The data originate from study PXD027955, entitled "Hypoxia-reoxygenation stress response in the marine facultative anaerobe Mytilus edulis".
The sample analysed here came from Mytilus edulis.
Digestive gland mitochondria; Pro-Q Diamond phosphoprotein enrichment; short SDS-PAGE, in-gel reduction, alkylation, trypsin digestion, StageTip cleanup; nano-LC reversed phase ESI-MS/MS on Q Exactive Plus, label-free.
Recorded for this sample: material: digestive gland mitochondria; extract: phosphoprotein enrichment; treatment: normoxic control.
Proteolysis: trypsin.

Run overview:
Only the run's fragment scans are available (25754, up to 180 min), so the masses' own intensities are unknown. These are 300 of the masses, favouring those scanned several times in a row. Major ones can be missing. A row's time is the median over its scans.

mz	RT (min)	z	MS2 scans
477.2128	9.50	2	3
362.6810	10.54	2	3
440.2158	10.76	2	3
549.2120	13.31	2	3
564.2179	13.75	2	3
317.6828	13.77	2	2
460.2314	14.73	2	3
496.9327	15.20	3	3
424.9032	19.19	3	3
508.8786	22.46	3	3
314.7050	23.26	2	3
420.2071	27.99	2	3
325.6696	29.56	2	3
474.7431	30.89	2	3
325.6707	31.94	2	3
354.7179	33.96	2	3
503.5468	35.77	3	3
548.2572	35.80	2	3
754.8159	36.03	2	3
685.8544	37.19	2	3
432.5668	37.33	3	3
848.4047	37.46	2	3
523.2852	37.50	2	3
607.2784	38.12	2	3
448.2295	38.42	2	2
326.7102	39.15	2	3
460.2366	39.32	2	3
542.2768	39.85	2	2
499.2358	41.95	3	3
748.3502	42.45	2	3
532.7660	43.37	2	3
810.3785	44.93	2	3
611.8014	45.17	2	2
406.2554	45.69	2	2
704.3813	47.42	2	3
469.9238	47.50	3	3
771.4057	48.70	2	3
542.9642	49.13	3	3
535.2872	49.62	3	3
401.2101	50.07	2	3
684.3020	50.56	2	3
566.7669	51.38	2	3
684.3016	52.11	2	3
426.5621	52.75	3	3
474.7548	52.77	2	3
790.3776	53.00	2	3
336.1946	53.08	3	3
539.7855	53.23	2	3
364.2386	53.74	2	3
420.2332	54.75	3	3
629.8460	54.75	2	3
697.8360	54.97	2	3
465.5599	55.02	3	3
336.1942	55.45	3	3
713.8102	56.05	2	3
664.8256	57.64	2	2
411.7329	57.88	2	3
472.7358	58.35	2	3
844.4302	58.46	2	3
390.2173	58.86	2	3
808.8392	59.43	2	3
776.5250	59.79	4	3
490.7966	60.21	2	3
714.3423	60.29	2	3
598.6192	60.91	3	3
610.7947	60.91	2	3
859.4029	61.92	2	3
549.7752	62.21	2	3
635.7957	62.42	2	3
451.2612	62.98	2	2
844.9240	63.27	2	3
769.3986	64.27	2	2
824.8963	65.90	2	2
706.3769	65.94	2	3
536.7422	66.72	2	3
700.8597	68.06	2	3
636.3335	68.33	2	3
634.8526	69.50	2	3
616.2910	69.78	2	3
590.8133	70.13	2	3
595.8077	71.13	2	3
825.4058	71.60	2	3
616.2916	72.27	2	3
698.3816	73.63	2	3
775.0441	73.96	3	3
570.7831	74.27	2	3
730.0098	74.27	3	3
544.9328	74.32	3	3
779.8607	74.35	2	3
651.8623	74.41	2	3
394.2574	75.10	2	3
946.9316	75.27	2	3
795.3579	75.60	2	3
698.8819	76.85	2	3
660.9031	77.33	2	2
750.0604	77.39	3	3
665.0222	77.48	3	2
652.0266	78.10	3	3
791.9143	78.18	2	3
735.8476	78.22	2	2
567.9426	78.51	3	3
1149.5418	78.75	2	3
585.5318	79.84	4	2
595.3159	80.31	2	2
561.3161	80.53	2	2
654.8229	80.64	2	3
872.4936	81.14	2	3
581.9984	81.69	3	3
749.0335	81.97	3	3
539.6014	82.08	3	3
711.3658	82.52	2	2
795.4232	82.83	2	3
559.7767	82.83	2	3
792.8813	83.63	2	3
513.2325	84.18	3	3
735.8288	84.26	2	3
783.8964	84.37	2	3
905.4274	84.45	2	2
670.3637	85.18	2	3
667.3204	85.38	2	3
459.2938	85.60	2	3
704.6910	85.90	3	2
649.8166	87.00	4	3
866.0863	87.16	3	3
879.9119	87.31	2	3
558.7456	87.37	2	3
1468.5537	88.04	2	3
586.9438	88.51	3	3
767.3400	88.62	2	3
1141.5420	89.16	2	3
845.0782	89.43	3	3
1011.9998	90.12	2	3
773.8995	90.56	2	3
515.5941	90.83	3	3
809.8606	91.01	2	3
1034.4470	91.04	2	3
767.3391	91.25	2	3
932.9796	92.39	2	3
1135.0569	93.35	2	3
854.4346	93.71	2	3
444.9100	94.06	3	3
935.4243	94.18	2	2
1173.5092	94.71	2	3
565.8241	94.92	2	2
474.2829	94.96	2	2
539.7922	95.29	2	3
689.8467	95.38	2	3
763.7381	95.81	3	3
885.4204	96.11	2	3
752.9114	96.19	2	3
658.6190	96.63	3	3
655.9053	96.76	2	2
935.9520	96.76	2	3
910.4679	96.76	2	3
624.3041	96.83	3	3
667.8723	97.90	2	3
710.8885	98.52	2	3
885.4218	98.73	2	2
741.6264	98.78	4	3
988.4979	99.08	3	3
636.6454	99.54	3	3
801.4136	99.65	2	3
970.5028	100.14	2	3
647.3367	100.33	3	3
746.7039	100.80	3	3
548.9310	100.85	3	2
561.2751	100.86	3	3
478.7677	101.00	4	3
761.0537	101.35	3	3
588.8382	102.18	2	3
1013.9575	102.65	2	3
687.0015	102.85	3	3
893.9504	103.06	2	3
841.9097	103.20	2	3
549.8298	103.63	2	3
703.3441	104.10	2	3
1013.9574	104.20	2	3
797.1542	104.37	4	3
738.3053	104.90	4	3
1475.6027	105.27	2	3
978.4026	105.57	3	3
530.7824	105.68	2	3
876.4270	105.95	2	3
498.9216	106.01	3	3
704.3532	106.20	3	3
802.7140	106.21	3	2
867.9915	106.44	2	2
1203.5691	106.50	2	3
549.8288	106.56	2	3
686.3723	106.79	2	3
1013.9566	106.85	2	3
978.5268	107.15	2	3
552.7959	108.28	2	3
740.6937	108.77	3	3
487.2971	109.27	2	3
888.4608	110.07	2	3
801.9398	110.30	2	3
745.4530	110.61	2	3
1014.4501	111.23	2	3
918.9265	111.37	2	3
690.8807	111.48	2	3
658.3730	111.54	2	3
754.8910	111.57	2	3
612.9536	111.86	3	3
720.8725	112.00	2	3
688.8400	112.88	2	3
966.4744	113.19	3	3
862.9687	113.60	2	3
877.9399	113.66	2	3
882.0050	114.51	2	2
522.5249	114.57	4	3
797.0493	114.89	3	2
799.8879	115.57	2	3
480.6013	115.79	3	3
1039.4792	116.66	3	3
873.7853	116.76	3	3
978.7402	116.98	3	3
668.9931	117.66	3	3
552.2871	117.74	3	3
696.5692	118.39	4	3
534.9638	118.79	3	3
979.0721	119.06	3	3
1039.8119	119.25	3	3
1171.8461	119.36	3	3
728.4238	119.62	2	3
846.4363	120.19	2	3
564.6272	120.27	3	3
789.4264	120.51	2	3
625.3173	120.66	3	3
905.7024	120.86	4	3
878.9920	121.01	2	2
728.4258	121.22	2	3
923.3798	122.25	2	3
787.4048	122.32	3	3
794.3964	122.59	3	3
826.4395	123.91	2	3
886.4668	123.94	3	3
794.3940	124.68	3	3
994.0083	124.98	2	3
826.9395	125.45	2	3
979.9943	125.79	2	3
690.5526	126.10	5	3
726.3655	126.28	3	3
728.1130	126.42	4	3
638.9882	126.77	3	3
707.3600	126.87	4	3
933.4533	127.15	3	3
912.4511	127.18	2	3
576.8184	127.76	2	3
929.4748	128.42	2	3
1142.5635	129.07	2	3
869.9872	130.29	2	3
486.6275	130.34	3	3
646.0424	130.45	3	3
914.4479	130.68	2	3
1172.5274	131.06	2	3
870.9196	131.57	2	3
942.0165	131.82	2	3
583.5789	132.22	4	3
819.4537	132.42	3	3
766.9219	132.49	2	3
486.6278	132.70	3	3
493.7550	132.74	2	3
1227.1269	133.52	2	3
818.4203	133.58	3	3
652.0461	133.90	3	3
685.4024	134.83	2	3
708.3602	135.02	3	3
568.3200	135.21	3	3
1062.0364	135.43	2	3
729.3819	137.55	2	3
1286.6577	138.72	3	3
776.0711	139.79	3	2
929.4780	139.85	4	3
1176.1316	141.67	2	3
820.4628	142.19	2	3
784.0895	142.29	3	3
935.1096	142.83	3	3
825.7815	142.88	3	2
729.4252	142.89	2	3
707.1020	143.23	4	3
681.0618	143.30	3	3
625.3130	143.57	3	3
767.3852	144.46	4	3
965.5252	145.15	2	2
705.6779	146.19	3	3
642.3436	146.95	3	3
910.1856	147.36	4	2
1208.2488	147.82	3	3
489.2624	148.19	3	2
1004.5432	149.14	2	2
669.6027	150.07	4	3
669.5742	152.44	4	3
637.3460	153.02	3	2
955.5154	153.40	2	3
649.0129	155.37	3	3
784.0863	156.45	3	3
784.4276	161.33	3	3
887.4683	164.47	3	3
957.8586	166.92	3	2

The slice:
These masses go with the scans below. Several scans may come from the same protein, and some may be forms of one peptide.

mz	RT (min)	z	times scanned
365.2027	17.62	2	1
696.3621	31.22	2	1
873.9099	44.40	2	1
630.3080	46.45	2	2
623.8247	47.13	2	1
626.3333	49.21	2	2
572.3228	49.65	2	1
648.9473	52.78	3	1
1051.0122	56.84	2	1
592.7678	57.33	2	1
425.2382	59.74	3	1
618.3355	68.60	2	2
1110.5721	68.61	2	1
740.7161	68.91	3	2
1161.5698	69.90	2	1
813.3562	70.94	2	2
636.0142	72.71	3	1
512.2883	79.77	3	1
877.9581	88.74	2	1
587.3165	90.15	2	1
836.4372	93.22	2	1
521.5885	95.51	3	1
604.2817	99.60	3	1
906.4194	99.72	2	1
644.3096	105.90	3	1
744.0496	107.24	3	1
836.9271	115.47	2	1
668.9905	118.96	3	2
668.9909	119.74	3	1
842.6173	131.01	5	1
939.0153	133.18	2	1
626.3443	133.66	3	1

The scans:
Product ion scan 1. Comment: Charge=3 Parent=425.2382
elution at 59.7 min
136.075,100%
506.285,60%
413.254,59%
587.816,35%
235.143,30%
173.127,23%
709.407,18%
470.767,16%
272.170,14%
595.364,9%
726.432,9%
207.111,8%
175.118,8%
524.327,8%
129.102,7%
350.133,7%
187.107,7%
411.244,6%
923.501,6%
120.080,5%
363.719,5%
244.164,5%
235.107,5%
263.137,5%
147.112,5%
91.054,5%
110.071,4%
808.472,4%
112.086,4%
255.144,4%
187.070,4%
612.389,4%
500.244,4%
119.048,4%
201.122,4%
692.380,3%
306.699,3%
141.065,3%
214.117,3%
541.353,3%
What each peak is: 175.118 y(1) +R, 272.170 y(2) +P, 541.353 y(4) +LR, 612.389 y(5) +A, 306.699 y(5)++, 726.432 y(6) +N, 363.719 y(6)++, 413.254 y(7)++ +V, 470.767 y(8)++ +D, 506.285 y(9)++ +A, 587.816 y(10)++ +Y, 263.137 b(2) +VY, 255.144 y(2)-NH3, 411.244 y(3)-NH3, 524.327 y(4)-NH3, 595.364 y(5)-NH3, 709.407 y(6)-NH3, 808.472 y(7)-NH3, 923.501 y(8)-NH3, 235.143 a(2), 187.070 AD internal, 207.111 YA-CO internal, 214.117 VN internal, 235.107 YA internal, 350.133 YAD internal, 112.086 Imm-R-NH3, 136.075 Imm-Y
Proposed peptides:
1. VYADVNALRPR: 99%

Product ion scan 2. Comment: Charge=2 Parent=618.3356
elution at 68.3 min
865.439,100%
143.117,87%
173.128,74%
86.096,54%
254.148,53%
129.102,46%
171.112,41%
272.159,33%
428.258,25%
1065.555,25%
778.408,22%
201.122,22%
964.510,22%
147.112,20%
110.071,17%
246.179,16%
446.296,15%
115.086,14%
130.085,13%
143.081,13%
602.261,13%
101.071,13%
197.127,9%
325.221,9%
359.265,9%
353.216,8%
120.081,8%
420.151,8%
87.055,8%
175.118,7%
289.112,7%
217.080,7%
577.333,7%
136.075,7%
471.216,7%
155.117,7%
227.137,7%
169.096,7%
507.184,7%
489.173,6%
What each peak is: 147.112 y(1) +K, 246.179 y(2) +V, 359.265 y(3) +I, 446.296 y(4) +S, 577.333 y(5) +M, 778.408 y(7) +SN, 865.439 y(8) +S, 964.510 y(9) +V, 1065.555 y(10) +T, 171.112 b(2) +GI, 272.159 b(3) +T, 129.102 y(1)-H2O, 130.085 y(1)-NH3, 254.148 b(3)-H2O, 353.216 b(4)-H2O, 143.117 a(2), 173.128 TV-CO internal, 201.122 TV internal, 289.112 SSN internal, 420.151 SSNM internal, 86.096 Imm-L/I, 87.055 Imm-N
Proposed peptides:
1. GITVSSNMSIVK: 99%

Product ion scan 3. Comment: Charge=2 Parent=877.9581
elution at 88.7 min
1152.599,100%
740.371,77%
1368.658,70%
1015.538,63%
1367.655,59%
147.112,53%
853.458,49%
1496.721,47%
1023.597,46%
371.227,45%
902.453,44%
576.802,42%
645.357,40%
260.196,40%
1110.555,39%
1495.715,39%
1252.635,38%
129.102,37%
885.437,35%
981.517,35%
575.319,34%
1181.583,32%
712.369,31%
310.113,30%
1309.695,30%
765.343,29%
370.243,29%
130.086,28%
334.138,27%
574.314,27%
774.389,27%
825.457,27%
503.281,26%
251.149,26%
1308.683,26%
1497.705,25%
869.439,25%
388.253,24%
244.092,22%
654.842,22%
What each peak is: 147.112 y(1) +K, 260.196 y(2) +I, 388.253 y(3) +Q, 503.281 y(4) +D, 574.314 y(5) +A, 645.357 y(6) +A, 774.389 y(7) +E, 902.453 y(8) +Q, 1015.538 y(9) +L, 1152.599 y(10) +H, 576.802 y(10)++, 1308.683 y(12) +GV, 654.842 y(12)++, 740.371 b(7), 853.458 b(8) +L, 981.517 b(9) +Q, 1110.555 b(10) +E, 1181.583 b(11) +A, 1252.635 b(12) +A, 1367.655 b(13) +D, 1495.715 b(14) +Q, 129.102 y(1)-H2O, 130.086 y(1)-NH3, 370.243 y(3)-H2O, 371.227 y(3)-NH3, 885.437 y(8)-NH3, 825.457 a(8), 869.439 p-NH3++, 244.092 DQ internal, 251.149 HL internal, 334.138 GFE internal, 1309.695 y(12) 13C, 1368.658 b(13) 13C, 1496.721 b(14) 13C
Proposed peptides:
1. LGFEGVHLQEAADQIK: 99%

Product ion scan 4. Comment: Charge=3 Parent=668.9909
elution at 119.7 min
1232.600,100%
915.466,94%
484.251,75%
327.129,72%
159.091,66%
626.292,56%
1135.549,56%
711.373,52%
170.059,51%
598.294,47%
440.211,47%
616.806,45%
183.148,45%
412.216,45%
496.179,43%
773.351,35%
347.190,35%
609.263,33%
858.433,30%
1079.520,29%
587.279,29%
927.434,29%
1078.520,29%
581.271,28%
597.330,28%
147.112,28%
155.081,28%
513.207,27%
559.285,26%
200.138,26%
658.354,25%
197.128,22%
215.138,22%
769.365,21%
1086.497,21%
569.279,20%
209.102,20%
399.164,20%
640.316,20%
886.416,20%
What each peak is: 147.112 y(1) +K, 347.190 y(3) +AE, 484.251 y(4) +H, 597.330 y(5) +L, 711.373 y(6) +N, 858.433 y(7) +F, 915.466 y(8) +G, 1078.520 y(9) +Y, 1135.549 y(10) +G, 1232.600 y(11) +P, 616.806 y(11)++, 399.164 b(3) +WPD, 513.207 b(4) +N, 626.292 b(5) +I, 773.351 b(6) +F, 927.434 b(8) +PG, 496.179 b(4)-NH3, 609.263 b(5)-NH3, 598.294 a(5), 155.081 PG internal, 209.102 HA internal, 327.129 PDN internal, 440.211 PDNI internal, 587.279 PDNIF internal, 159.091 Imm-W, 1079.520 y(9) 13C
Proposed peptides:
1. WPDNIFPGYGFNLHAEK: 99%

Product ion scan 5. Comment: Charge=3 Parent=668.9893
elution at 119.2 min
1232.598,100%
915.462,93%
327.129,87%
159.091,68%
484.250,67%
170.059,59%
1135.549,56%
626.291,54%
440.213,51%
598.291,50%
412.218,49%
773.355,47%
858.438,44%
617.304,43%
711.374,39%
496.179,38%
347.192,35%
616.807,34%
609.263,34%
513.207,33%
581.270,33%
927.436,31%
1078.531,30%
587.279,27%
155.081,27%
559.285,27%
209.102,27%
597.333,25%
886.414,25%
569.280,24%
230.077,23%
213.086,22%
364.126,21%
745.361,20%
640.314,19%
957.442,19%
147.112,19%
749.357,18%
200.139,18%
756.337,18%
Same precursor as scan 4. Recurring here: scan 4's y(5), y(6), y(7), y(8), y(9), y(10), y(11) and y(11)++.
What each peak is: 147.112 y(1) +K, 347.192 y(3) +AE, 484.250 y(4) +H, 597.333 y(5) +L, 711.374 y(6) +N, 858.438 y(7) +F, 915.462 y(8) +G, 1078.531 y(9) +Y, 1135.549 y(10) +G, 1232.598 y(11) +P, 616.807 y(11)++, 513.207 b(4), 626.291 b(5) +I, 773.355 b(6) +F, 927.436 b(8) +PG, 496.179 b(4)-NH3, 609.263 b(5)-NH3, 756.337 b(6)-NH3, 745.361 a(6), 155.081 PG internal, 209.102 HA internal, 213.086 PD internal, 230.077 DN internal, 327.129 PDN internal, 440.213 PDNI internal, 587.279 PDNIF internal, 159.091 Imm-W, 617.304 y(11)++ 13C
Proposed peptides:
1. WPDNIFPGYGFNLHAEK: 99%

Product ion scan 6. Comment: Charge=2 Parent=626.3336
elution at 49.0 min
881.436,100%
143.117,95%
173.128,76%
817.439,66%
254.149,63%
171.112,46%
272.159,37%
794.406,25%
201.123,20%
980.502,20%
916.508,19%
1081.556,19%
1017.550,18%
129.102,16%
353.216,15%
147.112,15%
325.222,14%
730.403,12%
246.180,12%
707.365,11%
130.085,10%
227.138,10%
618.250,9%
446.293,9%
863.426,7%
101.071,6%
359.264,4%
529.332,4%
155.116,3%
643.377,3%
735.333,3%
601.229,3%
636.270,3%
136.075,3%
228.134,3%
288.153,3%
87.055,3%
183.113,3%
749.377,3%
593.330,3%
Relative to scan 2, this peptide measures about 16.00 Da heavier. The peaks in common include scan 2's b(2), b(3), y(1), y(2), y(3) and y(4). Moved by the same mass: that scan's y(5) to 593.330, y(7) to 794.406, y(8) to 881.436, y(9) to 980.502, y(10) to 1081.556.
What each peak is: 147.112 y(1) +K, 246.180 y(2) +V, 359.264 y(3) +I, 446.293 y(4) +S, 593.330 y(5) +M(ox), 707.365 y(6) +N, 794.406 y(7) +S, 881.436 y(8) +S, 980.502 y(9) +V, 1081.556 y(10) +T, 171.112 b(2) +GI, 272.159 b(3) +T, 129.102 y(1)-H2O, 130.085 y(1)-NH3, 529.332 y(5)-CH4SO, 643.377 y(6)-CH4SO, 730.403 y(7)-CH4SO, 817.439 y(8)-CH4SO, 863.426 y(8)-H2O, 916.508 y(9)-CH4SO, 1017.550 y(10)-CH4SO, 254.149 b(3)-H2O, 353.216 b(4)-H2O, 143.117 a(2), 173.128 TV-CO internal, 183.113 TV-H2O internal, 201.123 TV internal, 288.153 TVS internal, 87.055 Imm-N
Proposed peptides:
1. GITVSSNM(ox)SIVK: 99%

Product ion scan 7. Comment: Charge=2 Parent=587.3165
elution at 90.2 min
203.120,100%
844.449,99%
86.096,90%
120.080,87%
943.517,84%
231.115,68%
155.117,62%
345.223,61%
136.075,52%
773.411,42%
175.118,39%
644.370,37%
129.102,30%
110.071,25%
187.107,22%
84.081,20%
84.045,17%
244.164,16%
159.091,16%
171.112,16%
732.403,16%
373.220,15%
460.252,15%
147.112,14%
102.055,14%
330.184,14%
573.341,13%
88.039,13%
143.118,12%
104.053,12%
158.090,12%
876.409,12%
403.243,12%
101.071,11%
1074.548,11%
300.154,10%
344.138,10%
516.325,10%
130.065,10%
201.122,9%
What each peak is: 175.118 y(1) +R, 345.223 y(3) +IG, 460.252 y(4) +D, 644.370 y(6) +AL, 773.411 y(7) +E, 844.449 y(8) +A, 943.517 y(9) +V, 1074.548 y(10) +M, 231.115 b(2) +VM, 330.184 b(3) +V, 158.090 y(1)-NH3, 203.120 a(2), 143.118 VA-CO internal, 171.112 VA internal, 300.154 VAE internal, 84.045 Imm-E-H2O, 86.096 Imm-L/I, 88.039 Imm-D, 102.055 Imm-E, 104.053 Imm-M
Proposed peptides:
1. VMVAEALDIGR: 99%

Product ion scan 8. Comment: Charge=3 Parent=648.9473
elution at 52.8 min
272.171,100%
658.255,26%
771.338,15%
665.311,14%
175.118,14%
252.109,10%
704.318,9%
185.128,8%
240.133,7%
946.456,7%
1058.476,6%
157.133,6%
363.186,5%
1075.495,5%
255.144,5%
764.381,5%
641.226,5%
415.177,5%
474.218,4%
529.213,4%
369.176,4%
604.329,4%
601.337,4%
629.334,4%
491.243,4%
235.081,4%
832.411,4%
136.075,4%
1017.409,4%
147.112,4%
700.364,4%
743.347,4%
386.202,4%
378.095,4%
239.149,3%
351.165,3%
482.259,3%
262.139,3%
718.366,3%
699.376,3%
What each peak is: 175.118 y(1) +R, 272.171 y(2) +P, 704.318 y(6), 386.202 b(3) +QKE, 255.144 y(2)-NH3, 1017.409 y(9)-CH4SO, 239.149 b(2)-H2O, 240.133 b(2)-NH3, 369.176 b(3)-NH3, 482.259 b(4)-NH3, 629.334 b(5)-NH3, 699.376 b(6)-H2O, 700.364 b(6)-NH3, 378.095 M(ox)DD internal
Proposed peptides:
1. QKEIFAM(ox)DDM(ox)SETDPR: 90%

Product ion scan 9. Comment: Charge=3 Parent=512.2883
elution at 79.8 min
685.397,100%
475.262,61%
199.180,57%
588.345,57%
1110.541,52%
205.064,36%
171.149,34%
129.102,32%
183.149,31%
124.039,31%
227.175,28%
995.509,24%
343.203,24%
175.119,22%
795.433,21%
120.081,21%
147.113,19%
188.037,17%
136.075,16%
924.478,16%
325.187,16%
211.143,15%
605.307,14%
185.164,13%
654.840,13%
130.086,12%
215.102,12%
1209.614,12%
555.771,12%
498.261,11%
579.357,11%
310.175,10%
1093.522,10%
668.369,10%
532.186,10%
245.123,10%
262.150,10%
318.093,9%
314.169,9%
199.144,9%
What each peak is: 147.113 y(1) +K, 310.175 y(2) +Y, 579.357 y(4) +RI, 795.433 y(6) +TD, 924.478 y(7) +E, 995.509 y(8) +A, 498.261 y(8)++, 1110.541 y(9) +D, 555.771 y(9)++, 1209.614 y(10) +V, 605.307 y(10)++, 654.840 y(11)++ +V, 227.175 b(2) +LL, 129.102 y(1)-H2O, 130.086 y(1)-NH3, 1093.522 y(9)-NH3, 199.180 a(2), 314.169 VVD internal, 136.075 Imm-Y
Proposed peptides:
1. LLVVDAETDRIYK: 99%

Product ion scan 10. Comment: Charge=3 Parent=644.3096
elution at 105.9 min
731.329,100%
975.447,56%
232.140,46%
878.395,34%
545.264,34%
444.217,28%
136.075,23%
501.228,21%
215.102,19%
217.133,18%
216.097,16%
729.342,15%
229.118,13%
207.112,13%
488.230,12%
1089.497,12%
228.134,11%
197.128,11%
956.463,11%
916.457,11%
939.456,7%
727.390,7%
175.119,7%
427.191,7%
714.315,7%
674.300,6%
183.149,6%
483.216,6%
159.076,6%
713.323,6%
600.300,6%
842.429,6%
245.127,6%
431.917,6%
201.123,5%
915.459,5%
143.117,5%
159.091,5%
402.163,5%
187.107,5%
What each peak is: 175.119 y(1) +R, 232.140 y(2) +G, 444.217 y(4) +PD, 545.264 y(5) +T, 674.300 y(6) +E, 731.329 y(7) +G, 878.395 y(8) +F, 975.447 y(9) +P, 488.230 y(9)++, 1089.497 y(10) +N, 215.102 b(2) +VD, 501.228 b(5) +ASQ, 600.300 b(6) +V, 729.342 b(7) +E, 842.429 b(8) +I, 956.463 b(9) +N, 427.191 y(4)-NH3, 713.323 y(7)-H2O, 714.315 y(7)-NH3, 483.216 b(5)-H2O, 187.107 a(2), 159.076 AS internal, 201.123 VE-CO internal, 216.097 SQ internal, 217.133 PF-CO internal, 228.134 QV internal, 229.118 VE internal, 245.127 PF internal, 402.163 DASQ internal
Proposed peptides:
1. VDASQVEINPFGETPDGR: 99%

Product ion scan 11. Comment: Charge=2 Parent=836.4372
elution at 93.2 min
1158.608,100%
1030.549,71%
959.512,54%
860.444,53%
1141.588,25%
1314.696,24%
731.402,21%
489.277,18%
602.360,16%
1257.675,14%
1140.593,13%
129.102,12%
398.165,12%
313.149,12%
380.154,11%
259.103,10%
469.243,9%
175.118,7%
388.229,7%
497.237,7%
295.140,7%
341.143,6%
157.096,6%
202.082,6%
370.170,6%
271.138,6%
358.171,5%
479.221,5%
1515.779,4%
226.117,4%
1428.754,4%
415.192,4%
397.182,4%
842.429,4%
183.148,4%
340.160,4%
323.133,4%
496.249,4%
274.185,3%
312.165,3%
What each peak is: 175.118 y(1) +R, 274.185 y(2) +V, 388.229 y(3) +N, 489.277 y(4) +T, 602.360 y(5) +I, 731.402 y(6) +E, 860.444 y(7) +E, 959.512 y(8) +V, 1030.549 y(9) +A, 1158.608 y(10) +Q, 1257.675 y(11) +V, 1314.696 y(12) +G, 1515.779 y(14) +SN, 157.096 b(2) +GV, 358.171 b(4) +SN, 415.192 b(5) +G, 842.429 y(7)-H2O, 1140.593 y(10)-H2O, 1141.588 y(10)-NH3, 226.117 b(3)-H2O, 340.160 b(4)-H2O, 341.143 b(4)-NH3, 397.182 b(5)-H2O, 398.165 b(5)-NH3, 496.249 b(6)-H2O, 497.237 b(6)-NH3, 129.102 a(2), 202.082 SN internal, 259.103 SNG internal, 271.138 NGV internal
Proposed peptides:
1. GVSNGVQAVEEITNVR: 99%

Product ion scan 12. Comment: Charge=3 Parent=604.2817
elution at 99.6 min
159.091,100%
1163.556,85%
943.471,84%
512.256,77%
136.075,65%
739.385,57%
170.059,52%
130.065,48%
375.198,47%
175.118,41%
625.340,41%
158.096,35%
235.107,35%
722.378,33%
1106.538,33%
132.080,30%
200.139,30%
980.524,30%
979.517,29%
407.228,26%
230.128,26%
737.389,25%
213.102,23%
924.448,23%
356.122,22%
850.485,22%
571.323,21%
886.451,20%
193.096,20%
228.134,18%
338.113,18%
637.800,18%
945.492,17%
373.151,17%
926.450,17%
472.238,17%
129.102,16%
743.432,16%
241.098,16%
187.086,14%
What each peak is: 175.118 y(1) +R, 375.198 y(3) +AE, 512.256 y(4) +H, 625.340 y(5) +L, 739.385 y(6) +N, 886.451 y(7) +F, 943.471 y(8) +G, 472.238 y(8)++, 1106.538 y(9) +Y, 1163.556 y(10) +G, 373.151 b(3) +WAD, 926.450 y(8)-NH3, 637.800 y(11)-NH3++, 230.128 a(2), 200.139 NL-CO internal, 228.134 NL internal, 136.075 Imm-Y, 159.091 Imm-W
Proposed peptides:
1. WADFQGYGFNLHAER: 99%

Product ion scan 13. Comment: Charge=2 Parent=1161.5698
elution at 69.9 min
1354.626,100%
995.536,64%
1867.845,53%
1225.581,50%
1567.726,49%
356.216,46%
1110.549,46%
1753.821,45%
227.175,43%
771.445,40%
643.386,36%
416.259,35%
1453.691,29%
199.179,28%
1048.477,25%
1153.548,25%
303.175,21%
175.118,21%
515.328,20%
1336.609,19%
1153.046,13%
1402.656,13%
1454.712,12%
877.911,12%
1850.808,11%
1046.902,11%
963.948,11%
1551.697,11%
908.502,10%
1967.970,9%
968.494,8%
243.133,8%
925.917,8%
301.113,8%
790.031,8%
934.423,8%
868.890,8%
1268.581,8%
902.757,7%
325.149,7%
What each peak is: 175.118 y(1) +R, 303.175 y(2) +Q, 416.259 y(3) +I, 515.328 y(4) +V, 643.386 y(5) +Q, 771.445 y(6) +Q, 908.502 y(7) +H, 995.536 y(8) +S, 1110.549 y(9) +D, 1225.581 y(10) +D, 1354.626 y(11) +E, 1453.691 y(12) +V, 1567.726 y(13) +N, 1753.821 y(15) +GE, 1867.845 y(16) +N, 934.423 y(16)++, 1048.477 y(18)++ +EV, 227.175 b(2) +II, 356.216 b(3) +E, 968.494 b(9), 1551.697 b(14), 1336.609 y(11)-H2O, 868.890 y(15)-NH3++, 1850.808 y(16)-NH3, 925.917 y(16)-NH3++, 199.179 a(2), 1153.046 p-NH3++, 243.133 IE internal, 301.113 NGE internal, 1153.548 p-NH3++ 13C
Proposed peptides:
1. IIEVNGENVEDDSHQQVIQR: 99%

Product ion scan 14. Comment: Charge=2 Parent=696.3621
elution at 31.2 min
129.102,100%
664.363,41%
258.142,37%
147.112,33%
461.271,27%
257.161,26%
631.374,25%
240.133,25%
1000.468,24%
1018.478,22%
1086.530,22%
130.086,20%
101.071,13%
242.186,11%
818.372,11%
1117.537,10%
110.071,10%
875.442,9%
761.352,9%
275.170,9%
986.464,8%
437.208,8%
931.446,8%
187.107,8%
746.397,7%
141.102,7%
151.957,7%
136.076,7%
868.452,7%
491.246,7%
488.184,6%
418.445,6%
What each peak is: 147.112 y(1) +K, 275.170 y(2) +Q, 461.271 y(4) +SV, 631.374 y(6) +GI, 746.397 y(7) +N(deam), 875.442 y(8) +E, 242.186 b(2) +KL, 761.352 b(6), 818.372 b(7) +G, 931.446 b(8) +I, 1018.478 b(9) +S, 1117.537 b(10) +V, 129.102 y(1)-H2O, 130.086 y(1)-NH3, 257.161 y(2)-H2O, 258.142 y(2)-NH3, 986.464 y(9)-NH3, 1000.468 b(9)-H2O, 664.363 p-CH4SO++, 187.107 SV internal, 101.071 Imm-Q
Proposed peptides:
1. KLM(ox)QEN(deam)GISVQK: 99%

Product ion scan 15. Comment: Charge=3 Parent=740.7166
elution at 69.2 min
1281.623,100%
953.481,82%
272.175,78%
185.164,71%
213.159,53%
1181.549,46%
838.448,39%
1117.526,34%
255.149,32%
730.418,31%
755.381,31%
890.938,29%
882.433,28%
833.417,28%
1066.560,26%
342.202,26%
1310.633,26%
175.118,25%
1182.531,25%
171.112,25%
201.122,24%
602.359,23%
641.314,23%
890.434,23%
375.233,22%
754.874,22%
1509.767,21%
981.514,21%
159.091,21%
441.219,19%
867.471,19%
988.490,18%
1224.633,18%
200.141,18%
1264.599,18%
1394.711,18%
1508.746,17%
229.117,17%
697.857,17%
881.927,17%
What each peak is: 175.118 y(1) +R, 375.233 y(3) +VT, 602.359 y(5) +QV, 730.418 y(6) +Q, 867.471 y(7) +H, 981.514 y(8) +N, 1281.623 y(11) +GNE, 641.314 y(11)++, 1394.711 y(12) +I, 697.857 y(12)++, 1508.746 y(13) +N, 754.874 y(13)++, 890.434 y(16)++ +N(deam)GV, 213.159 b(2) +IV, 342.202 b(3) +E, 1264.599 y(11)-NH3, 881.927 y(16)-NH3++, 185.164 a(2), 171.112 IG internal, 201.122 VT internal, 229.117 VE internal, 755.381 y(13)++ 13C, 882.433 y(16)-NH3++ 13C, 890.938 y(16)++ 13C
Proposed peptides:
1. IVEVN(deam)GVNIGNENHQQVVTR: 80%
2. IVEVNGVN(deam)IGNENHQQVVTR: 10%
These differ only in where the modification sits.

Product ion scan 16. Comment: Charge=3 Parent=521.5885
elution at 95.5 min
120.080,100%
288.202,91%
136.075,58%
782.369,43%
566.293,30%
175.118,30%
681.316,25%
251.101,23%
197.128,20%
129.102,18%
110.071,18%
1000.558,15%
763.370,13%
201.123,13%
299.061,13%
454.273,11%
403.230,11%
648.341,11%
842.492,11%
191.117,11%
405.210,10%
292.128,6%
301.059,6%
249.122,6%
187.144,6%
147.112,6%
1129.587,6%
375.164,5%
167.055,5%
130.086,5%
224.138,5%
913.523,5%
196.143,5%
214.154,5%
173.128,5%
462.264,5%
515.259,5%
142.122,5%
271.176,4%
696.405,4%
What each peak is: 175.118 y(1) +R, 288.202 y(2) +I, 403.230 y(3) +D, 566.293 y(4) +Y, 681.316 y(5) +D, 782.369 y(6) +T, 405.210 b(3) +QLY, 271.176 y(2)-NH3, 224.138 b(2)-H2O, 515.259 b(4)-H2O, 763.370 b(6)-H2O, 214.154 a(2), 249.122 TF internal, 292.128 YQ internal, 120.080 Imm-F, 136.075 Imm-Y
Proposed peptides:
1. QLYQTFTDYDIR: 99%

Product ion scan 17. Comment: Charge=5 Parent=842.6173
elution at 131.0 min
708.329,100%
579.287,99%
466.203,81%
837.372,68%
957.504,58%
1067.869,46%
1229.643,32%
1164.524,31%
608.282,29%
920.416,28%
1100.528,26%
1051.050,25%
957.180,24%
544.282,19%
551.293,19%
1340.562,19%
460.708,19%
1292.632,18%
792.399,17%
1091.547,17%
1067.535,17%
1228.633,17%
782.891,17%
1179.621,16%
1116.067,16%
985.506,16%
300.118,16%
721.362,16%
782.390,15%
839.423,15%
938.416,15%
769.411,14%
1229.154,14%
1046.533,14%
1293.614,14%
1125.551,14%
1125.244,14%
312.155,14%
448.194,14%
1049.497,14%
What each peak is: 608.282 y(5), 721.362 y(6) +L, 792.399 y(7) +A, 1049.497 y(9) +EQ, 1164.524 y(10) +D, 1292.632 y(11) +K, 782.390 y(14)++ +TGI, 1051.050 y(19)++, 1179.621 y(21)++ +KE, 1229.154 y(22)++ +V, 957.180 y(26)+++, 1067.535 y(29)+++ +DTD, 466.203 b(5), 579.287 b(6) +I, 708.329 b(7) +E, 837.372 b(8) +E, 938.416 b(9) +T, 1340.562 b(13), 544.282 y(5)-CH4SO, 985.506 y(9)-CH4SO, 1100.528 y(10)-CH4SO, 448.194 b(5)-H2O, 920.416 b(9)-H2O, 460.708 b(9)-H2O++, 551.293 a(6), 300.118 PDS internal, 312.155 PVD internal, 782.891 y(14)++ 13C, 1067.869 y(29)+++ 13C
Proposed peptides:
1. HGGVDIEETADTDPDSIVKEPVDILTGIKDEQALSM(ox)AQR: 90%

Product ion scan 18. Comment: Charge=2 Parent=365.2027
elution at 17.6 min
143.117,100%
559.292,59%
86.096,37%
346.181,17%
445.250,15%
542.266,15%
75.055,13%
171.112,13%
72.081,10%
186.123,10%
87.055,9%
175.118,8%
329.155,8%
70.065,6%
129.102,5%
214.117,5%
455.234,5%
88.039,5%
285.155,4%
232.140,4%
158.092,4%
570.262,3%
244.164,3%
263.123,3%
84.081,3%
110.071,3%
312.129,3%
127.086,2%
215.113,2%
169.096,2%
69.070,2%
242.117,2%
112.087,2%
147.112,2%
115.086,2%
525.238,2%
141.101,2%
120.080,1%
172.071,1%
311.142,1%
What each peak is: 175.118 y(1) +R, 232.140 y(2) +G, 346.181 y(3) +N, 445.250 y(4) +V, 559.292 y(5) +N, 171.112 b(2) +GI, 285.155 b(3) +N, 158.092 y(1)-NH3, 215.113 y(2)-NH3, 329.155 y(3)-NH3, 542.266 y(5)-NH3, 143.117 a(2), 172.071 NG internal, 186.123 NV-CO internal, 214.117 NV internal, 72.081 Imm-V, 86.096 Imm-L/I, 87.055 Imm-N, 112.087 Imm-R-NH3
Proposed peptides:
1. GINVNGR: 99%

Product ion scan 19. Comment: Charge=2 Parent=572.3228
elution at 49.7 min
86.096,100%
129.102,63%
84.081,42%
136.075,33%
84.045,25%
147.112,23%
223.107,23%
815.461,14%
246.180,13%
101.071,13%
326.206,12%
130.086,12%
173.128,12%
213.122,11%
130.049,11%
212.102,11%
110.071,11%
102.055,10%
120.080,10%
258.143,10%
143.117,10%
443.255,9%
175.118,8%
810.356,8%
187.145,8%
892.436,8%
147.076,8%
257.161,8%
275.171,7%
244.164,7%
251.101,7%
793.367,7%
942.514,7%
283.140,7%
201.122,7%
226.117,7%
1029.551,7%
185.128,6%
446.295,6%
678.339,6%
What each peak is: 147.112 y(1) +K, 275.171 y(2) +Q, 815.461 y(8), 129.102 y(1)-H2O, 130.086 y(1)-NH3, 257.161 y(2)-H2O, 258.143 y(2)-NH3, 212.102 b(2)-H2O, 101.071 a(1), 84.045 Imm-Q-NH3, 84.081 Imm-K-NH3, 86.096 Imm-L/I
Proposed peptides:
1. QTVGDGVLVQK: 90%

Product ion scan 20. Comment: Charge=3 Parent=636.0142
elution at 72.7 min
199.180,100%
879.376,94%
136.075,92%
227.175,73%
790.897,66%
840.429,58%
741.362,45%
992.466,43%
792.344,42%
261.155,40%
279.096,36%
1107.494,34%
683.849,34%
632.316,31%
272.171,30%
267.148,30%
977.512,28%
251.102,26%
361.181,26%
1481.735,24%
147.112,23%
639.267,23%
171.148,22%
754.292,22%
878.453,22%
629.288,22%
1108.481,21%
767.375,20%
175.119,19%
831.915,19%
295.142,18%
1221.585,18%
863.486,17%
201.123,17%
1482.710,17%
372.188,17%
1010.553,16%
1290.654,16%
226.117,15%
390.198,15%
Against scan 9, this peptide measures about 371.18 Da heavier. Recurring here: scan 9's b(2) and y(1). Moved by the same mass, divided by the ion's charge: that scan's y(8)++ to 683.849 (y(11)++ here), y(9)++ to 741.362 (y(12)++ here), y(10)++ to 790.897 (y(13)++ here), y(11)++ to 840.429 (y(14)++ here).
What each peak is: 147.112 y(1) +K, 261.155 y(2) +N, 390.198 y(3) +E, 683.849 y(11)++, 741.362 y(12)++ +D, 790.897 y(13)++ +V, 840.429 y(14)++ +V, 227.175 b(2) +LL, 372.188 y(3)-H2O, 831.915 y(14)-NH3++, 199.180 a(2), 136.075 Imm-Y
Proposed peptides:
1. LLVVDAETDRIYKENK: 90%

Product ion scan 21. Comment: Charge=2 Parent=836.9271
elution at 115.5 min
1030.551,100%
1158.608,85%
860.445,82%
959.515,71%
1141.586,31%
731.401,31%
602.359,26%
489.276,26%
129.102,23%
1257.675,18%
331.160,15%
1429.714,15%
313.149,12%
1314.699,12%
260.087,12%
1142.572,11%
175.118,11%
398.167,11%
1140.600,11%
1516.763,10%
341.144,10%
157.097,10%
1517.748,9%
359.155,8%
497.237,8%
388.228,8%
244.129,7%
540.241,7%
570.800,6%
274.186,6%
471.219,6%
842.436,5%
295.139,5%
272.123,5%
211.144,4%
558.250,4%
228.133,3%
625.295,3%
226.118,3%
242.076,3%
Against scan 11, this peptide measures about 0.98 Da heavier. The peaks in common include scan 11's y(5), y(6), y(7), y(8), y(9), y(10), y(11) and y(12). Moved by the same mass: that scan's b(4) to 359.155, y(14) to 1516.763.
What each peak is: 175.118 y(1) +R, 274.186 y(2) +V, 388.228 y(3) +N, 489.276 y(4) +T, 602.359 y(5) +I, 731.401 y(6) +E, 860.445 y(7) +E, 959.515 y(8) +V, 1030.551 y(9) +A, 1158.608 y(10) +Q, 1257.675 y(11) +V, 1314.699 y(12) +G, 1429.714 y(13) +N(deam), 1516.763 y(14) +S, 157.097 b(2) +GV, 244.129 b(3) +S, 359.155 b(4) +N(deam), 842.436 y(7)-H2O, 1140.600 y(10)-H2O, 1141.586 y(10)-NH3, 570.800 y(10)-H2O++, 226.118 b(3)-H2O, 341.144 b(4)-H2O, 398.167 b(5)-H2O, 497.237 b(6)-H2O, 625.295 b(7)-H2O, 129.102 a(2), 331.160 a(4), 228.133 VQ internal, 242.076 SN(deam)G-H2O internal, 260.087 SN(deam)G internal, 272.123 N(deam)GV internal
Proposed peptides:
1. GVSN(deam)GVQAVEEITNVR: 99%

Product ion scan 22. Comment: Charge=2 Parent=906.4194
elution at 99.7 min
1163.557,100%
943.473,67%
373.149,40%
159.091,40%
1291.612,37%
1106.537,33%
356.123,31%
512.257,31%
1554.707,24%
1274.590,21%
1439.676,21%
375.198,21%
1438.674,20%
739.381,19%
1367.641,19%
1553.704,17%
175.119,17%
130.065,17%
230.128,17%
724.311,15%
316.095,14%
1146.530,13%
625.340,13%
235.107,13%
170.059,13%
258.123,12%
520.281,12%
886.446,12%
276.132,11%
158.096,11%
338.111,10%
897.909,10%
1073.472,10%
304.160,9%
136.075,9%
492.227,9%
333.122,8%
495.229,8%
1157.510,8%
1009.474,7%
What each peak is: 175.119 y(1) +R, 304.160 y(2) +E, 375.198 y(3) +A, 512.257 y(4) +H, 625.340 y(5) +L, 739.381 y(6) +N, 886.446 y(7) +F, 943.473 y(8) +G, 1106.537 y(9) +Y, 1163.557 y(10) +G, 1291.612 y(11) +Q, 1438.674 y(12) +F, 1553.704 y(13) +D, 258.123 b(2) +WA, 373.149 b(3) +D, 495.229 y(4)-NH3, 1146.530 y(10)-NH3, 1274.590 y(11)-NH3, 230.128 a(2), 276.132 FQ internal, 136.075 Imm-Y, 159.091 Imm-W, 1439.676 y(12) 13C, 1554.707 y(13) 13C
Proposed peptides:
1. WADFQGYGFNLHAER picked at isotope +1: 99%

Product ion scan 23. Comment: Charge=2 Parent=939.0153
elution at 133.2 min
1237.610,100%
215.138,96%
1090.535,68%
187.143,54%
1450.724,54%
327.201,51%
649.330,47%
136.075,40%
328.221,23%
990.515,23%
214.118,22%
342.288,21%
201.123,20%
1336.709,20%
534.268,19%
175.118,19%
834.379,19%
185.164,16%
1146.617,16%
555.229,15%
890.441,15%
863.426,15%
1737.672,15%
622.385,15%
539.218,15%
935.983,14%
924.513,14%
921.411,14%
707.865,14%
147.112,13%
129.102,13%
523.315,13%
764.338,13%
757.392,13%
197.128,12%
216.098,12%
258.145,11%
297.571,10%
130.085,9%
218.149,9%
What each peak is: 147.112 y(1) +K, 218.149 y(2) +A, 649.330 y(6), 863.426 y(8) +VD, 1090.535 y(11) +GGI, 1237.610 y(12) +F, 1450.724 y(14) +NV, 215.138 b(2) +TI, 328.221 b(3) +L, 129.102 y(1)-H2O, 130.085 y(1)-NH3, 201.123 y(2)-NH3, 197.128 b(2)-H2O, 523.315 b(5)-H2O, 622.385 b(6)-H2O, 187.143 a(2), 214.118 VN internal, 327.201 LVN internal
Proposed peptides:
1. TILVNVFGGIVDC(cam)ATVAK: 99%

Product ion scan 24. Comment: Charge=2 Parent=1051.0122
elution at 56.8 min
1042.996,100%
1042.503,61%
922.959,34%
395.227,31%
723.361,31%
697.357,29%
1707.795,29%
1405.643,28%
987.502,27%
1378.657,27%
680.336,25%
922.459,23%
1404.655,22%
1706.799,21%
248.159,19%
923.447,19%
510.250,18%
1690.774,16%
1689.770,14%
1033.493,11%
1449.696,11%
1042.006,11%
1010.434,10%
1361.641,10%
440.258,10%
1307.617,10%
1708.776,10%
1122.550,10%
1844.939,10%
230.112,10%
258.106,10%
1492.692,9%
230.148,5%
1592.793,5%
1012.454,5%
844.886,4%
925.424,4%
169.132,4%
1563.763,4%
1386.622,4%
What each peak is: 248.159 y(2) +TK, 395.227 y(3) +F, 510.250 y(4) +D, 723.361 y(7) +GGV, 925.424 y(9) +SN(deam), 1012.454 y(10) +S, 1307.617 y(13) +PPT, 1404.655 y(14) +P, 922.459 y(18)++, 258.106 b(2) +QE, 697.357 b(6), 1378.657 b(13), 1492.692 b(15) +GG, 1706.799 b(17) +VD, 230.148 y(2)-H2O, 680.336 b(6)-NH3, 1361.641 b(13)-NH3, 1689.770 b(17)-NH3, 844.886 b(17)-H2O++, 230.112 a(2), 1042.006 p-H2O++, 1042.503 p-NH3++, 440.258 PVSR internal, 922.959 y(18)++ 13C, 1042.996 p-NH3++ 13C, 1690.774 b(17)-NH3 13C, 1707.795 b(17) 13C
Proposed peptides:
1. QEPVSRPPPTSSN(deam)GGVDFTK: 99%

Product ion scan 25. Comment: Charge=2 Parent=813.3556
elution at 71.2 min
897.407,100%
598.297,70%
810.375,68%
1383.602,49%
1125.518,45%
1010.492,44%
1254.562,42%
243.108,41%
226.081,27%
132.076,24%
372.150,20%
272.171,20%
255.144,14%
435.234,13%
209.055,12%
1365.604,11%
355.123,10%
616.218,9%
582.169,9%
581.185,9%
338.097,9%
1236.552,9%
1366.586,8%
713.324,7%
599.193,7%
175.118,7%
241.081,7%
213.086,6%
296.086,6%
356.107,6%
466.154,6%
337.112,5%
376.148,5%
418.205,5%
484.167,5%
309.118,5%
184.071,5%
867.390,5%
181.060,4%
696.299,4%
What each peak is: 175.118 y(1) +R, 272.171 y(2) +P, 435.234 y(3) +Y, 598.297 y(4) +Y, 713.324 y(5) +D, 810.375 y(6) +P, 897.407 y(7) +S, 1010.492 y(8) +I, 1125.518 y(9) +D, 1254.562 y(10) +E, 1383.602 y(11) +E, 243.108 b(2) +NQ, 372.150 b(3) +E, 616.218 b(5) +ED, 255.144 y(2)-NH3, 418.205 y(3)-NH3, 696.299 y(5)-NH3, 1236.552 y(10)-H2O, 1366.586 y(11)-NH3, 226.081 b(2)-NH3, 355.123 b(3)-NH3, 484.167 b(4)-NH3, 599.193 b(5)-NH3, 213.086 PD internal, 376.148 PDY internal
Proposed peptides:
1. NQEEDISPDYYPR: 99%

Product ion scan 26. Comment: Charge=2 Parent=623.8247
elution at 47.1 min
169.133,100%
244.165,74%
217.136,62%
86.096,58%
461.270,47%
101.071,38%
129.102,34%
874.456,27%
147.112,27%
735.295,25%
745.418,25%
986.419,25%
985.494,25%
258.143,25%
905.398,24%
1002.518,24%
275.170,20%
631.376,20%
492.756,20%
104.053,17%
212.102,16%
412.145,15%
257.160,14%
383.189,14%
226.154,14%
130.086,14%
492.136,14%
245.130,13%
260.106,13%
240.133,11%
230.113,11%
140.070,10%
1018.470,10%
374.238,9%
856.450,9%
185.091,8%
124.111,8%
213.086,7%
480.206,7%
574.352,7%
Against scan 14, this peptide measures about 145.07 Da lighter. Shared peaks include that scan's y(1), y(2), y(4) and y(6).
What each peak is: 147.112 y(1) +K, 275.170 y(2) +Q, 374.238 y(3) +V, 461.270 y(4) +S, 574.352 y(5) +I, 631.376 y(6) +G, 745.418 y(7) +N, 874.456 y(8) +E, 1002.518 y(9) +Q, 245.130 b(2) +LM, 129.102 y(1)-H2O, 130.086 y(1)-NH3, 257.160 y(2)-H2O, 258.143 y(2)-NH3, 856.450 y(8)-H2O, 985.494 y(9)-NH3, 492.756 y(9)-H2O++, 217.136 a(2), 260.106 MQ internal, 86.096 Imm-L/I, 101.071 Imm-Q, 104.053 Imm-M
Proposed peptides:
1. LMQENGISVQK: 99%

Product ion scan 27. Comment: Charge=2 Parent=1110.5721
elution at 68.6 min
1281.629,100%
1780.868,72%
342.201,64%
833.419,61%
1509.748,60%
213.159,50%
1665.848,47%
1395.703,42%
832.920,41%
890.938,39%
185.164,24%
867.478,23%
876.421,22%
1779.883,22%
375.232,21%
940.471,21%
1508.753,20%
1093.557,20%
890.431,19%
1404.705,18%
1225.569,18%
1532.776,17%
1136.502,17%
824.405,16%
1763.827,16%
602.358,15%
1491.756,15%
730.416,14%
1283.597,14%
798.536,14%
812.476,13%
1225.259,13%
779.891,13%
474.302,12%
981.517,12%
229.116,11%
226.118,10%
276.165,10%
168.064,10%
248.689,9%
What each peak is: 276.165 y(2) +TR, 375.232 y(3) +V, 474.302 y(4) +V, 602.358 y(5) +Q, 730.416 y(6) +Q, 867.478 y(7) +H, 981.517 y(8) +N, 1281.629 y(11) +GNE, 1508.753 y(13) +NI, 832.920 y(15)++ +GV, 1779.883 y(16) +N(deam), 890.431 y(16)++, 213.159 b(2) +IV, 342.201 b(3) +E, 824.405 y(15)-NH3++, 1093.557 b(11)-NH3, 185.164 a(2), 229.116 VE internal, 833.419 y(15)++ 13C, 890.938 y(16)++ 13C
Proposed peptides:
1. IVEVN(deam)GVNIGNENHQQVVTR: 85%

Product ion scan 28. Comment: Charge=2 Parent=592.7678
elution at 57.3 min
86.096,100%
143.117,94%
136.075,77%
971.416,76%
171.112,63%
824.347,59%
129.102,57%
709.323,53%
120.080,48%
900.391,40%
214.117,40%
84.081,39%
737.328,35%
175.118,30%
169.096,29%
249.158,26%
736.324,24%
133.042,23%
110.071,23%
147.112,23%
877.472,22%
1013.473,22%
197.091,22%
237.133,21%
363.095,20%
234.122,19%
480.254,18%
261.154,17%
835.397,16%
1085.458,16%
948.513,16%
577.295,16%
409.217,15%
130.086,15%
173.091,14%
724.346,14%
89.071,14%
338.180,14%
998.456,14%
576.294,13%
What each peak is: 175.118 y(1) +R, 338.180 y(2) +Y, 409.217 y(3) +A, 480.254 y(4) +A, 709.323 y(6) +DN, 824.347 y(7) +D, 971.416 y(8) +F, 1085.458 y(9) +N, 214.117 b(2) +VN, 197.091 b(2)-NH3, 120.080 Imm-F, 136.075 Imm-Y
Proposed peptides:
1. VNFDDNAAYR: 99%

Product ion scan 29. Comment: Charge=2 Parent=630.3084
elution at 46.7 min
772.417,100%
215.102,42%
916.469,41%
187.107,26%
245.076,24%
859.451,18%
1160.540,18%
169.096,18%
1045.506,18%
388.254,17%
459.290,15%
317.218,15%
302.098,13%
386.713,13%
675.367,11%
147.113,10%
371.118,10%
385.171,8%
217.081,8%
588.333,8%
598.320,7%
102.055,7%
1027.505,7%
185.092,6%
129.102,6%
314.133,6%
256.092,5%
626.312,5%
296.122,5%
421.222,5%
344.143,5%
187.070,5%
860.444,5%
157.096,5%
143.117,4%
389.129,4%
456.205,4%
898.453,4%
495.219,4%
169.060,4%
What each peak is: 147.113 y(1) +K, 317.218 y(3) +GL, 388.254 y(4) +A, 459.290 y(5) +A, 588.333 y(6) +E, 675.367 y(7) +S, 772.417 y(8) +P, 386.713 y(8)++, 859.451 y(9) +S, 916.469 y(10) +G, 1045.506 y(11) +E, 1160.540 y(12) +D, 215.102 b(2) +VD, 344.143 b(3) +E, 129.102 y(1)-H2O, 421.222 y(9)-H2O++, 898.453 y(10)-H2O, 1027.505 y(11)-H2O, 187.107 a(2), 157.096 SP-CO internal, 169.060 EG-H2O internal, 185.092 SP internal, 187.070 EG internal, 217.081 SE internal, 245.076 DE internal, 296.122 PSE-H2O internal, 302.098 DEG internal, 314.133 PSE internal, 385.171 PSEA internal, 389.129 DEGS internal, 456.205 PSEAA internal, 102.055 Imm-E
Proposed peptides:
1. VDEGSPSEAAGLK: 99%

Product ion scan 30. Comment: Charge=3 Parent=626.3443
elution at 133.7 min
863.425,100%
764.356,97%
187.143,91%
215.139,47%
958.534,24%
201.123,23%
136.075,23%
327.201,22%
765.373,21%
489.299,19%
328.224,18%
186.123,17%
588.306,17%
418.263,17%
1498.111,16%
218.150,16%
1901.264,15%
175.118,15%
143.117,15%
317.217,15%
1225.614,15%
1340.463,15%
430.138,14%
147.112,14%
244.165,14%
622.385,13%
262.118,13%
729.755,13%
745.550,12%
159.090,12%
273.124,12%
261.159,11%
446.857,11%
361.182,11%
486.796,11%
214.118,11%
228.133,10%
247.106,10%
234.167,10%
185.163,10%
The same neutral mass as scan 23, in a different charge state and at about the same time. The peaks in common include that scan's b(2), b(3), y(1), y(2) and y(8).
What each peak is: 147.112 y(1) +K, 218.150 y(2) +A, 317.217 y(3) +V, 418.263 y(4) +T, 489.299 y(5) +A, 764.356 y(7) +DC(cam), 863.425 y(8) +V, 215.139 b(2) +TI, 328.224 b(3) +L, 201.123 y(2)-NH3, 622.385 b(6)-H2O, 187.143 a(2), 186.123 VN-CO internal, 214.118 VN internal, 228.133 GGI internal, 262.118 FGG internal, 327.201 LVN internal
Proposed peptides:
1. TILVNVFGGIVDC(cam)ATVAK: 99%

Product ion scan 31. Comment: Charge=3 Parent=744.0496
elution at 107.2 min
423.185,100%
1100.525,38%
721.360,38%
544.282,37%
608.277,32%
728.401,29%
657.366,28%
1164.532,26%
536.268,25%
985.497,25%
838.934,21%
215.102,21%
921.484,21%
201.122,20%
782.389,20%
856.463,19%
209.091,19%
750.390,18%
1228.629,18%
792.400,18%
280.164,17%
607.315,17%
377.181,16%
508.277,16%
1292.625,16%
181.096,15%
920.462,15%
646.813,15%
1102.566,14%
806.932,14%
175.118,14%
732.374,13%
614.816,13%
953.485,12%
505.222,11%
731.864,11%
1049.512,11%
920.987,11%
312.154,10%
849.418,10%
Against scan 17, this peptide measures about 1978.92 Da lighter. The peaks in common include that scan's y(5), y(6), y(7), y(9), y(10), y(11) and y(14)++.
What each peak is: 175.118 y(1) +R, 608.277 y(5), 721.360 y(6) +L, 792.400 y(7) +A, 920.462 y(8) +Q, 1049.512 y(9) +E, 1164.532 y(10) +D, 1292.625 y(11) +K, 646.813 y(11)++, 731.864 y(13)++ +GI, 782.389 y(14)++ +T, 838.934 y(15)++ +L, 544.282 y(5)-CH4SO, 657.366 y(6)-CH4SO, 728.401 y(7)-CH4SO, 856.463 y(8)-CH4SO, 985.497 y(9)-CH4SO, 1100.525 y(10)-CH4SO, 1228.629 y(11)-CH4SO, 614.816 y(11)-CH4SO++, 806.932 y(15)-CH4SO++, 209.091 b(2)-H2O, 423.185 b(4)-H2O, 536.268 b(5)-H2O, 750.390 b(7)-H2O, 201.122 LS internal, 215.102 VD internal, 312.154 PVD internal
Proposed peptides:
1. EPVDILTGIKDEQALSM(ox)AQR: 99%

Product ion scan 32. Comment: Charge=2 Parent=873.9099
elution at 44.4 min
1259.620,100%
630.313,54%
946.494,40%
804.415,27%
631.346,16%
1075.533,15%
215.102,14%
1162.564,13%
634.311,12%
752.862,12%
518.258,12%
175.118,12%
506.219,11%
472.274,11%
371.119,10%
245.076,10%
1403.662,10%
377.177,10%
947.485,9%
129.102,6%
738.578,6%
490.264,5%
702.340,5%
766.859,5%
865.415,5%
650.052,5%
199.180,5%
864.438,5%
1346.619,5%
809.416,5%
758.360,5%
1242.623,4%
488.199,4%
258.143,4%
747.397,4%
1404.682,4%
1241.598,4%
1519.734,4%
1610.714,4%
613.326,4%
Relative to scan 29, this peptide measures about 487.20 Da heavier. The peaks in common include that scan's b(2). Moved by the same mass: that scan's y(1) to 634.311 (y(5) here), y(3) to 804.415 (y(7) here), y(5) to 946.494 (y(9) here), y(6) to 1075.533 (y(10) here), y(7) to 1162.564 (y(11) here).
What each peak is: 175.118 y(1) +R, 377.177 y(3) +SD, 506.219 y(4) +E, 634.311 y(5) +K, 747.397 y(6) +L, 804.415 y(7) +G, 946.494 y(9) +AA, 1075.533 y(10) +E, 1162.564 y(11) +S, 1259.620 y(12) +P, 630.313 y(12)++, 1403.662 y(14) +GS, 702.340 y(14)++, 766.859 y(15)++ +E, 215.102 b(2) +VD, 488.199 b(5) +EGS, 1241.598 b(13), 245.076 DE internal, 258.143 KE internal
Proposed peptides:
1. VDEGSPSEAAGLKESDR: 99%

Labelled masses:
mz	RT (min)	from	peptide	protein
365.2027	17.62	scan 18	GINVNGR	SLC9A3R1 (A0A8S3PUB7)
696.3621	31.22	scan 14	KLM(ox)QEN(deam)GISVQK	Succinate--CoA ligase [GDP-forming] subunit beta, mitochondrial (A0A8S3UPA7)
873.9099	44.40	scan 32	VDEGSPSEAAGLKESDR	SLC9A3R1 (A0A8S3PUB7)
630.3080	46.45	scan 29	VDEGSPSEAAGLK	SLC9A3R1 (A0A8S3PUB7)
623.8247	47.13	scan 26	LMQENGISVQK	Succinate--CoA ligase [GDP-forming] subunit beta, mitochondrial (A0A8S3UPA7)
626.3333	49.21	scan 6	GITVSSNM(ox)SIVK	SLC9A3R1 (A0A8S3PUB7)
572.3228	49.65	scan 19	QTVGDGVLVQK	Succinate--CoA ligase [GDP-forming] subunit beta, mitochondrial (A0A8S3UPA7)
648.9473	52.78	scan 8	QKEIFAM(ox)DDM(ox)SETDPR	Succinate--CoA ligase [GDP-forming] subunit beta, mitochondrial (A0A8S3UPA7)
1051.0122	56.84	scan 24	QEPVSRPPPTSSN(deam)GGVDFTK	SLC9A3R1 (A0A8S3PUB7)
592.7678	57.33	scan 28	VNFDDNAAYR	Succinate--CoA ligase [GDP-forming] subunit beta, mitochondrial (A0A8S3UPA7)
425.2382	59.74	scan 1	VYADVNALRPR	non-specific serine/threonine protein kinase (A0A8S3VCH1)
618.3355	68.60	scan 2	GITVSSNMSIVK	SLC9A3R1 (A0A8S3PUB7)
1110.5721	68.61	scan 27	IVEVN(deam)GVNIGNENHQQVVTR	SLC9A3R1 (A0A8S3PUB7)
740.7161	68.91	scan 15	IVEVN(deam)GVNIGNENHQQVVTR (site uncertain)	SLC9A3R1 (A0A8S3PUB7)
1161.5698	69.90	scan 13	IIEVNGENVEDDSHQQVIQR	SLC9A3R1 (A0A8S3PUB7)
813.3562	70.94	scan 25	NQEEDISPDYYPR	SLC9A3R1 (A0A8S3PUB7)
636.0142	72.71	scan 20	LLVVDAETDRIYKENK	SLC9A3R1 (A0A8S3PUB7)
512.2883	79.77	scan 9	LLVVDAETDRIYK	SLC9A3R1 (A0A8S3PUB7)
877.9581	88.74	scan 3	LGFEGVHLQEAADQIK	Succinate--CoA ligase [GDP-forming] subunit beta, mitochondrial (A0A8S3UPA7)
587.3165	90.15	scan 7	VMVAEALDIGR	Succinate--CoA ligase [GDP-forming] subunit beta, mitochondrial (A0A8S3UPA7)
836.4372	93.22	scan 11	GVSNGVQAVEEITNVR	SLC9A3R1 (A0A8S3PUB7)
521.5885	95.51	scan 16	QLYQTFTDYDIR	non-specific serine/threonine protein kinase (A0A8S3VCH1)
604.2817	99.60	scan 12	WADFQGYGFNLHAER	SLC9A3R1 (A0A8S3PUB7)
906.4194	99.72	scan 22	WADFQGYGFNLHAER picked at isotope +1	SLC9A3R1 (A0A8S3PUB7)
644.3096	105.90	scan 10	VDASQVEINPFGETPDGR	Succinate--CoA ligase [GDP-forming] subunit beta, mitochondrial (A0A8S3UPA7)
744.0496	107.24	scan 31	EPVDILTGIKDEQALSM(ox)AQR	Succinate--CoA ligase [GDP-forming] subunit beta, mitochondrial (A0A8S3UPA7)
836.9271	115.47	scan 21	GVSN(deam)GVQAVEEITNVR	SLC9A3R1 (A0A8S3PUB7)
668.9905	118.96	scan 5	WPDNIFPGYGFNLHAEK	SLC9A3R1 (A0A8S3PUB7)
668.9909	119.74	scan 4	WPDNIFPGYGFNLHAEK	SLC9A3R1 (A0A8S3PUB7)
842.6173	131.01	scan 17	HGGVDIEETADTDPDSIVKEPVDILTGIKDEQALSM(ox)AQR	Succinate--CoA ligase [GDP-forming] subunit beta, mitochondrial (A0A8S3UPA7)
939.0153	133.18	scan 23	TILVNVFGGIVDC(cam)ATVAK	Succinate--CoA ligase [GDP-forming] subunit beta, mitochondrial (A0A8S3UPA7)
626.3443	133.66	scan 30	TILVNVFGGIVDC(cam)ATVAK	Succinate--CoA ligase [GDP-forming] subunit beta, mitochondrial (A0A8S3UPA7)

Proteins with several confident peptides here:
- Scans 1 and 16: 2 peptides of non-specific serine/threonine protein kinase (MEDL_64038, A0A8S3VCH1). These scans cover residues 9-19 and 121-132 of its 388 residues.
- Scans 2, 4, 5, 6, 9, 11, 12, 13, 15, 18, 20, 21, 22, 24, 25, 27, 29 and 32: 13 peptides of SLC9A3R1 (MEDL_3036, A0A8S3PUB7). These scans cover residues 16-32, 42-78, 88-103, 288-299, 307-335, 342-356, 383-402, 427-433 and 477-496 of its 531 residues.
- Scans 3, 7, 8, 10, 14, 17, 19, 23, 26, 28, 30 and 31: 11 peptides of Succinate--CoA ligase [GDP-forming] subunit beta, mitochondrial (MEDL_56265, A0A8S3UPA7). These scans cover residues 42-53, 124-145, 167-221, 230-247, 255-280 and 352-369 of its 441 residues.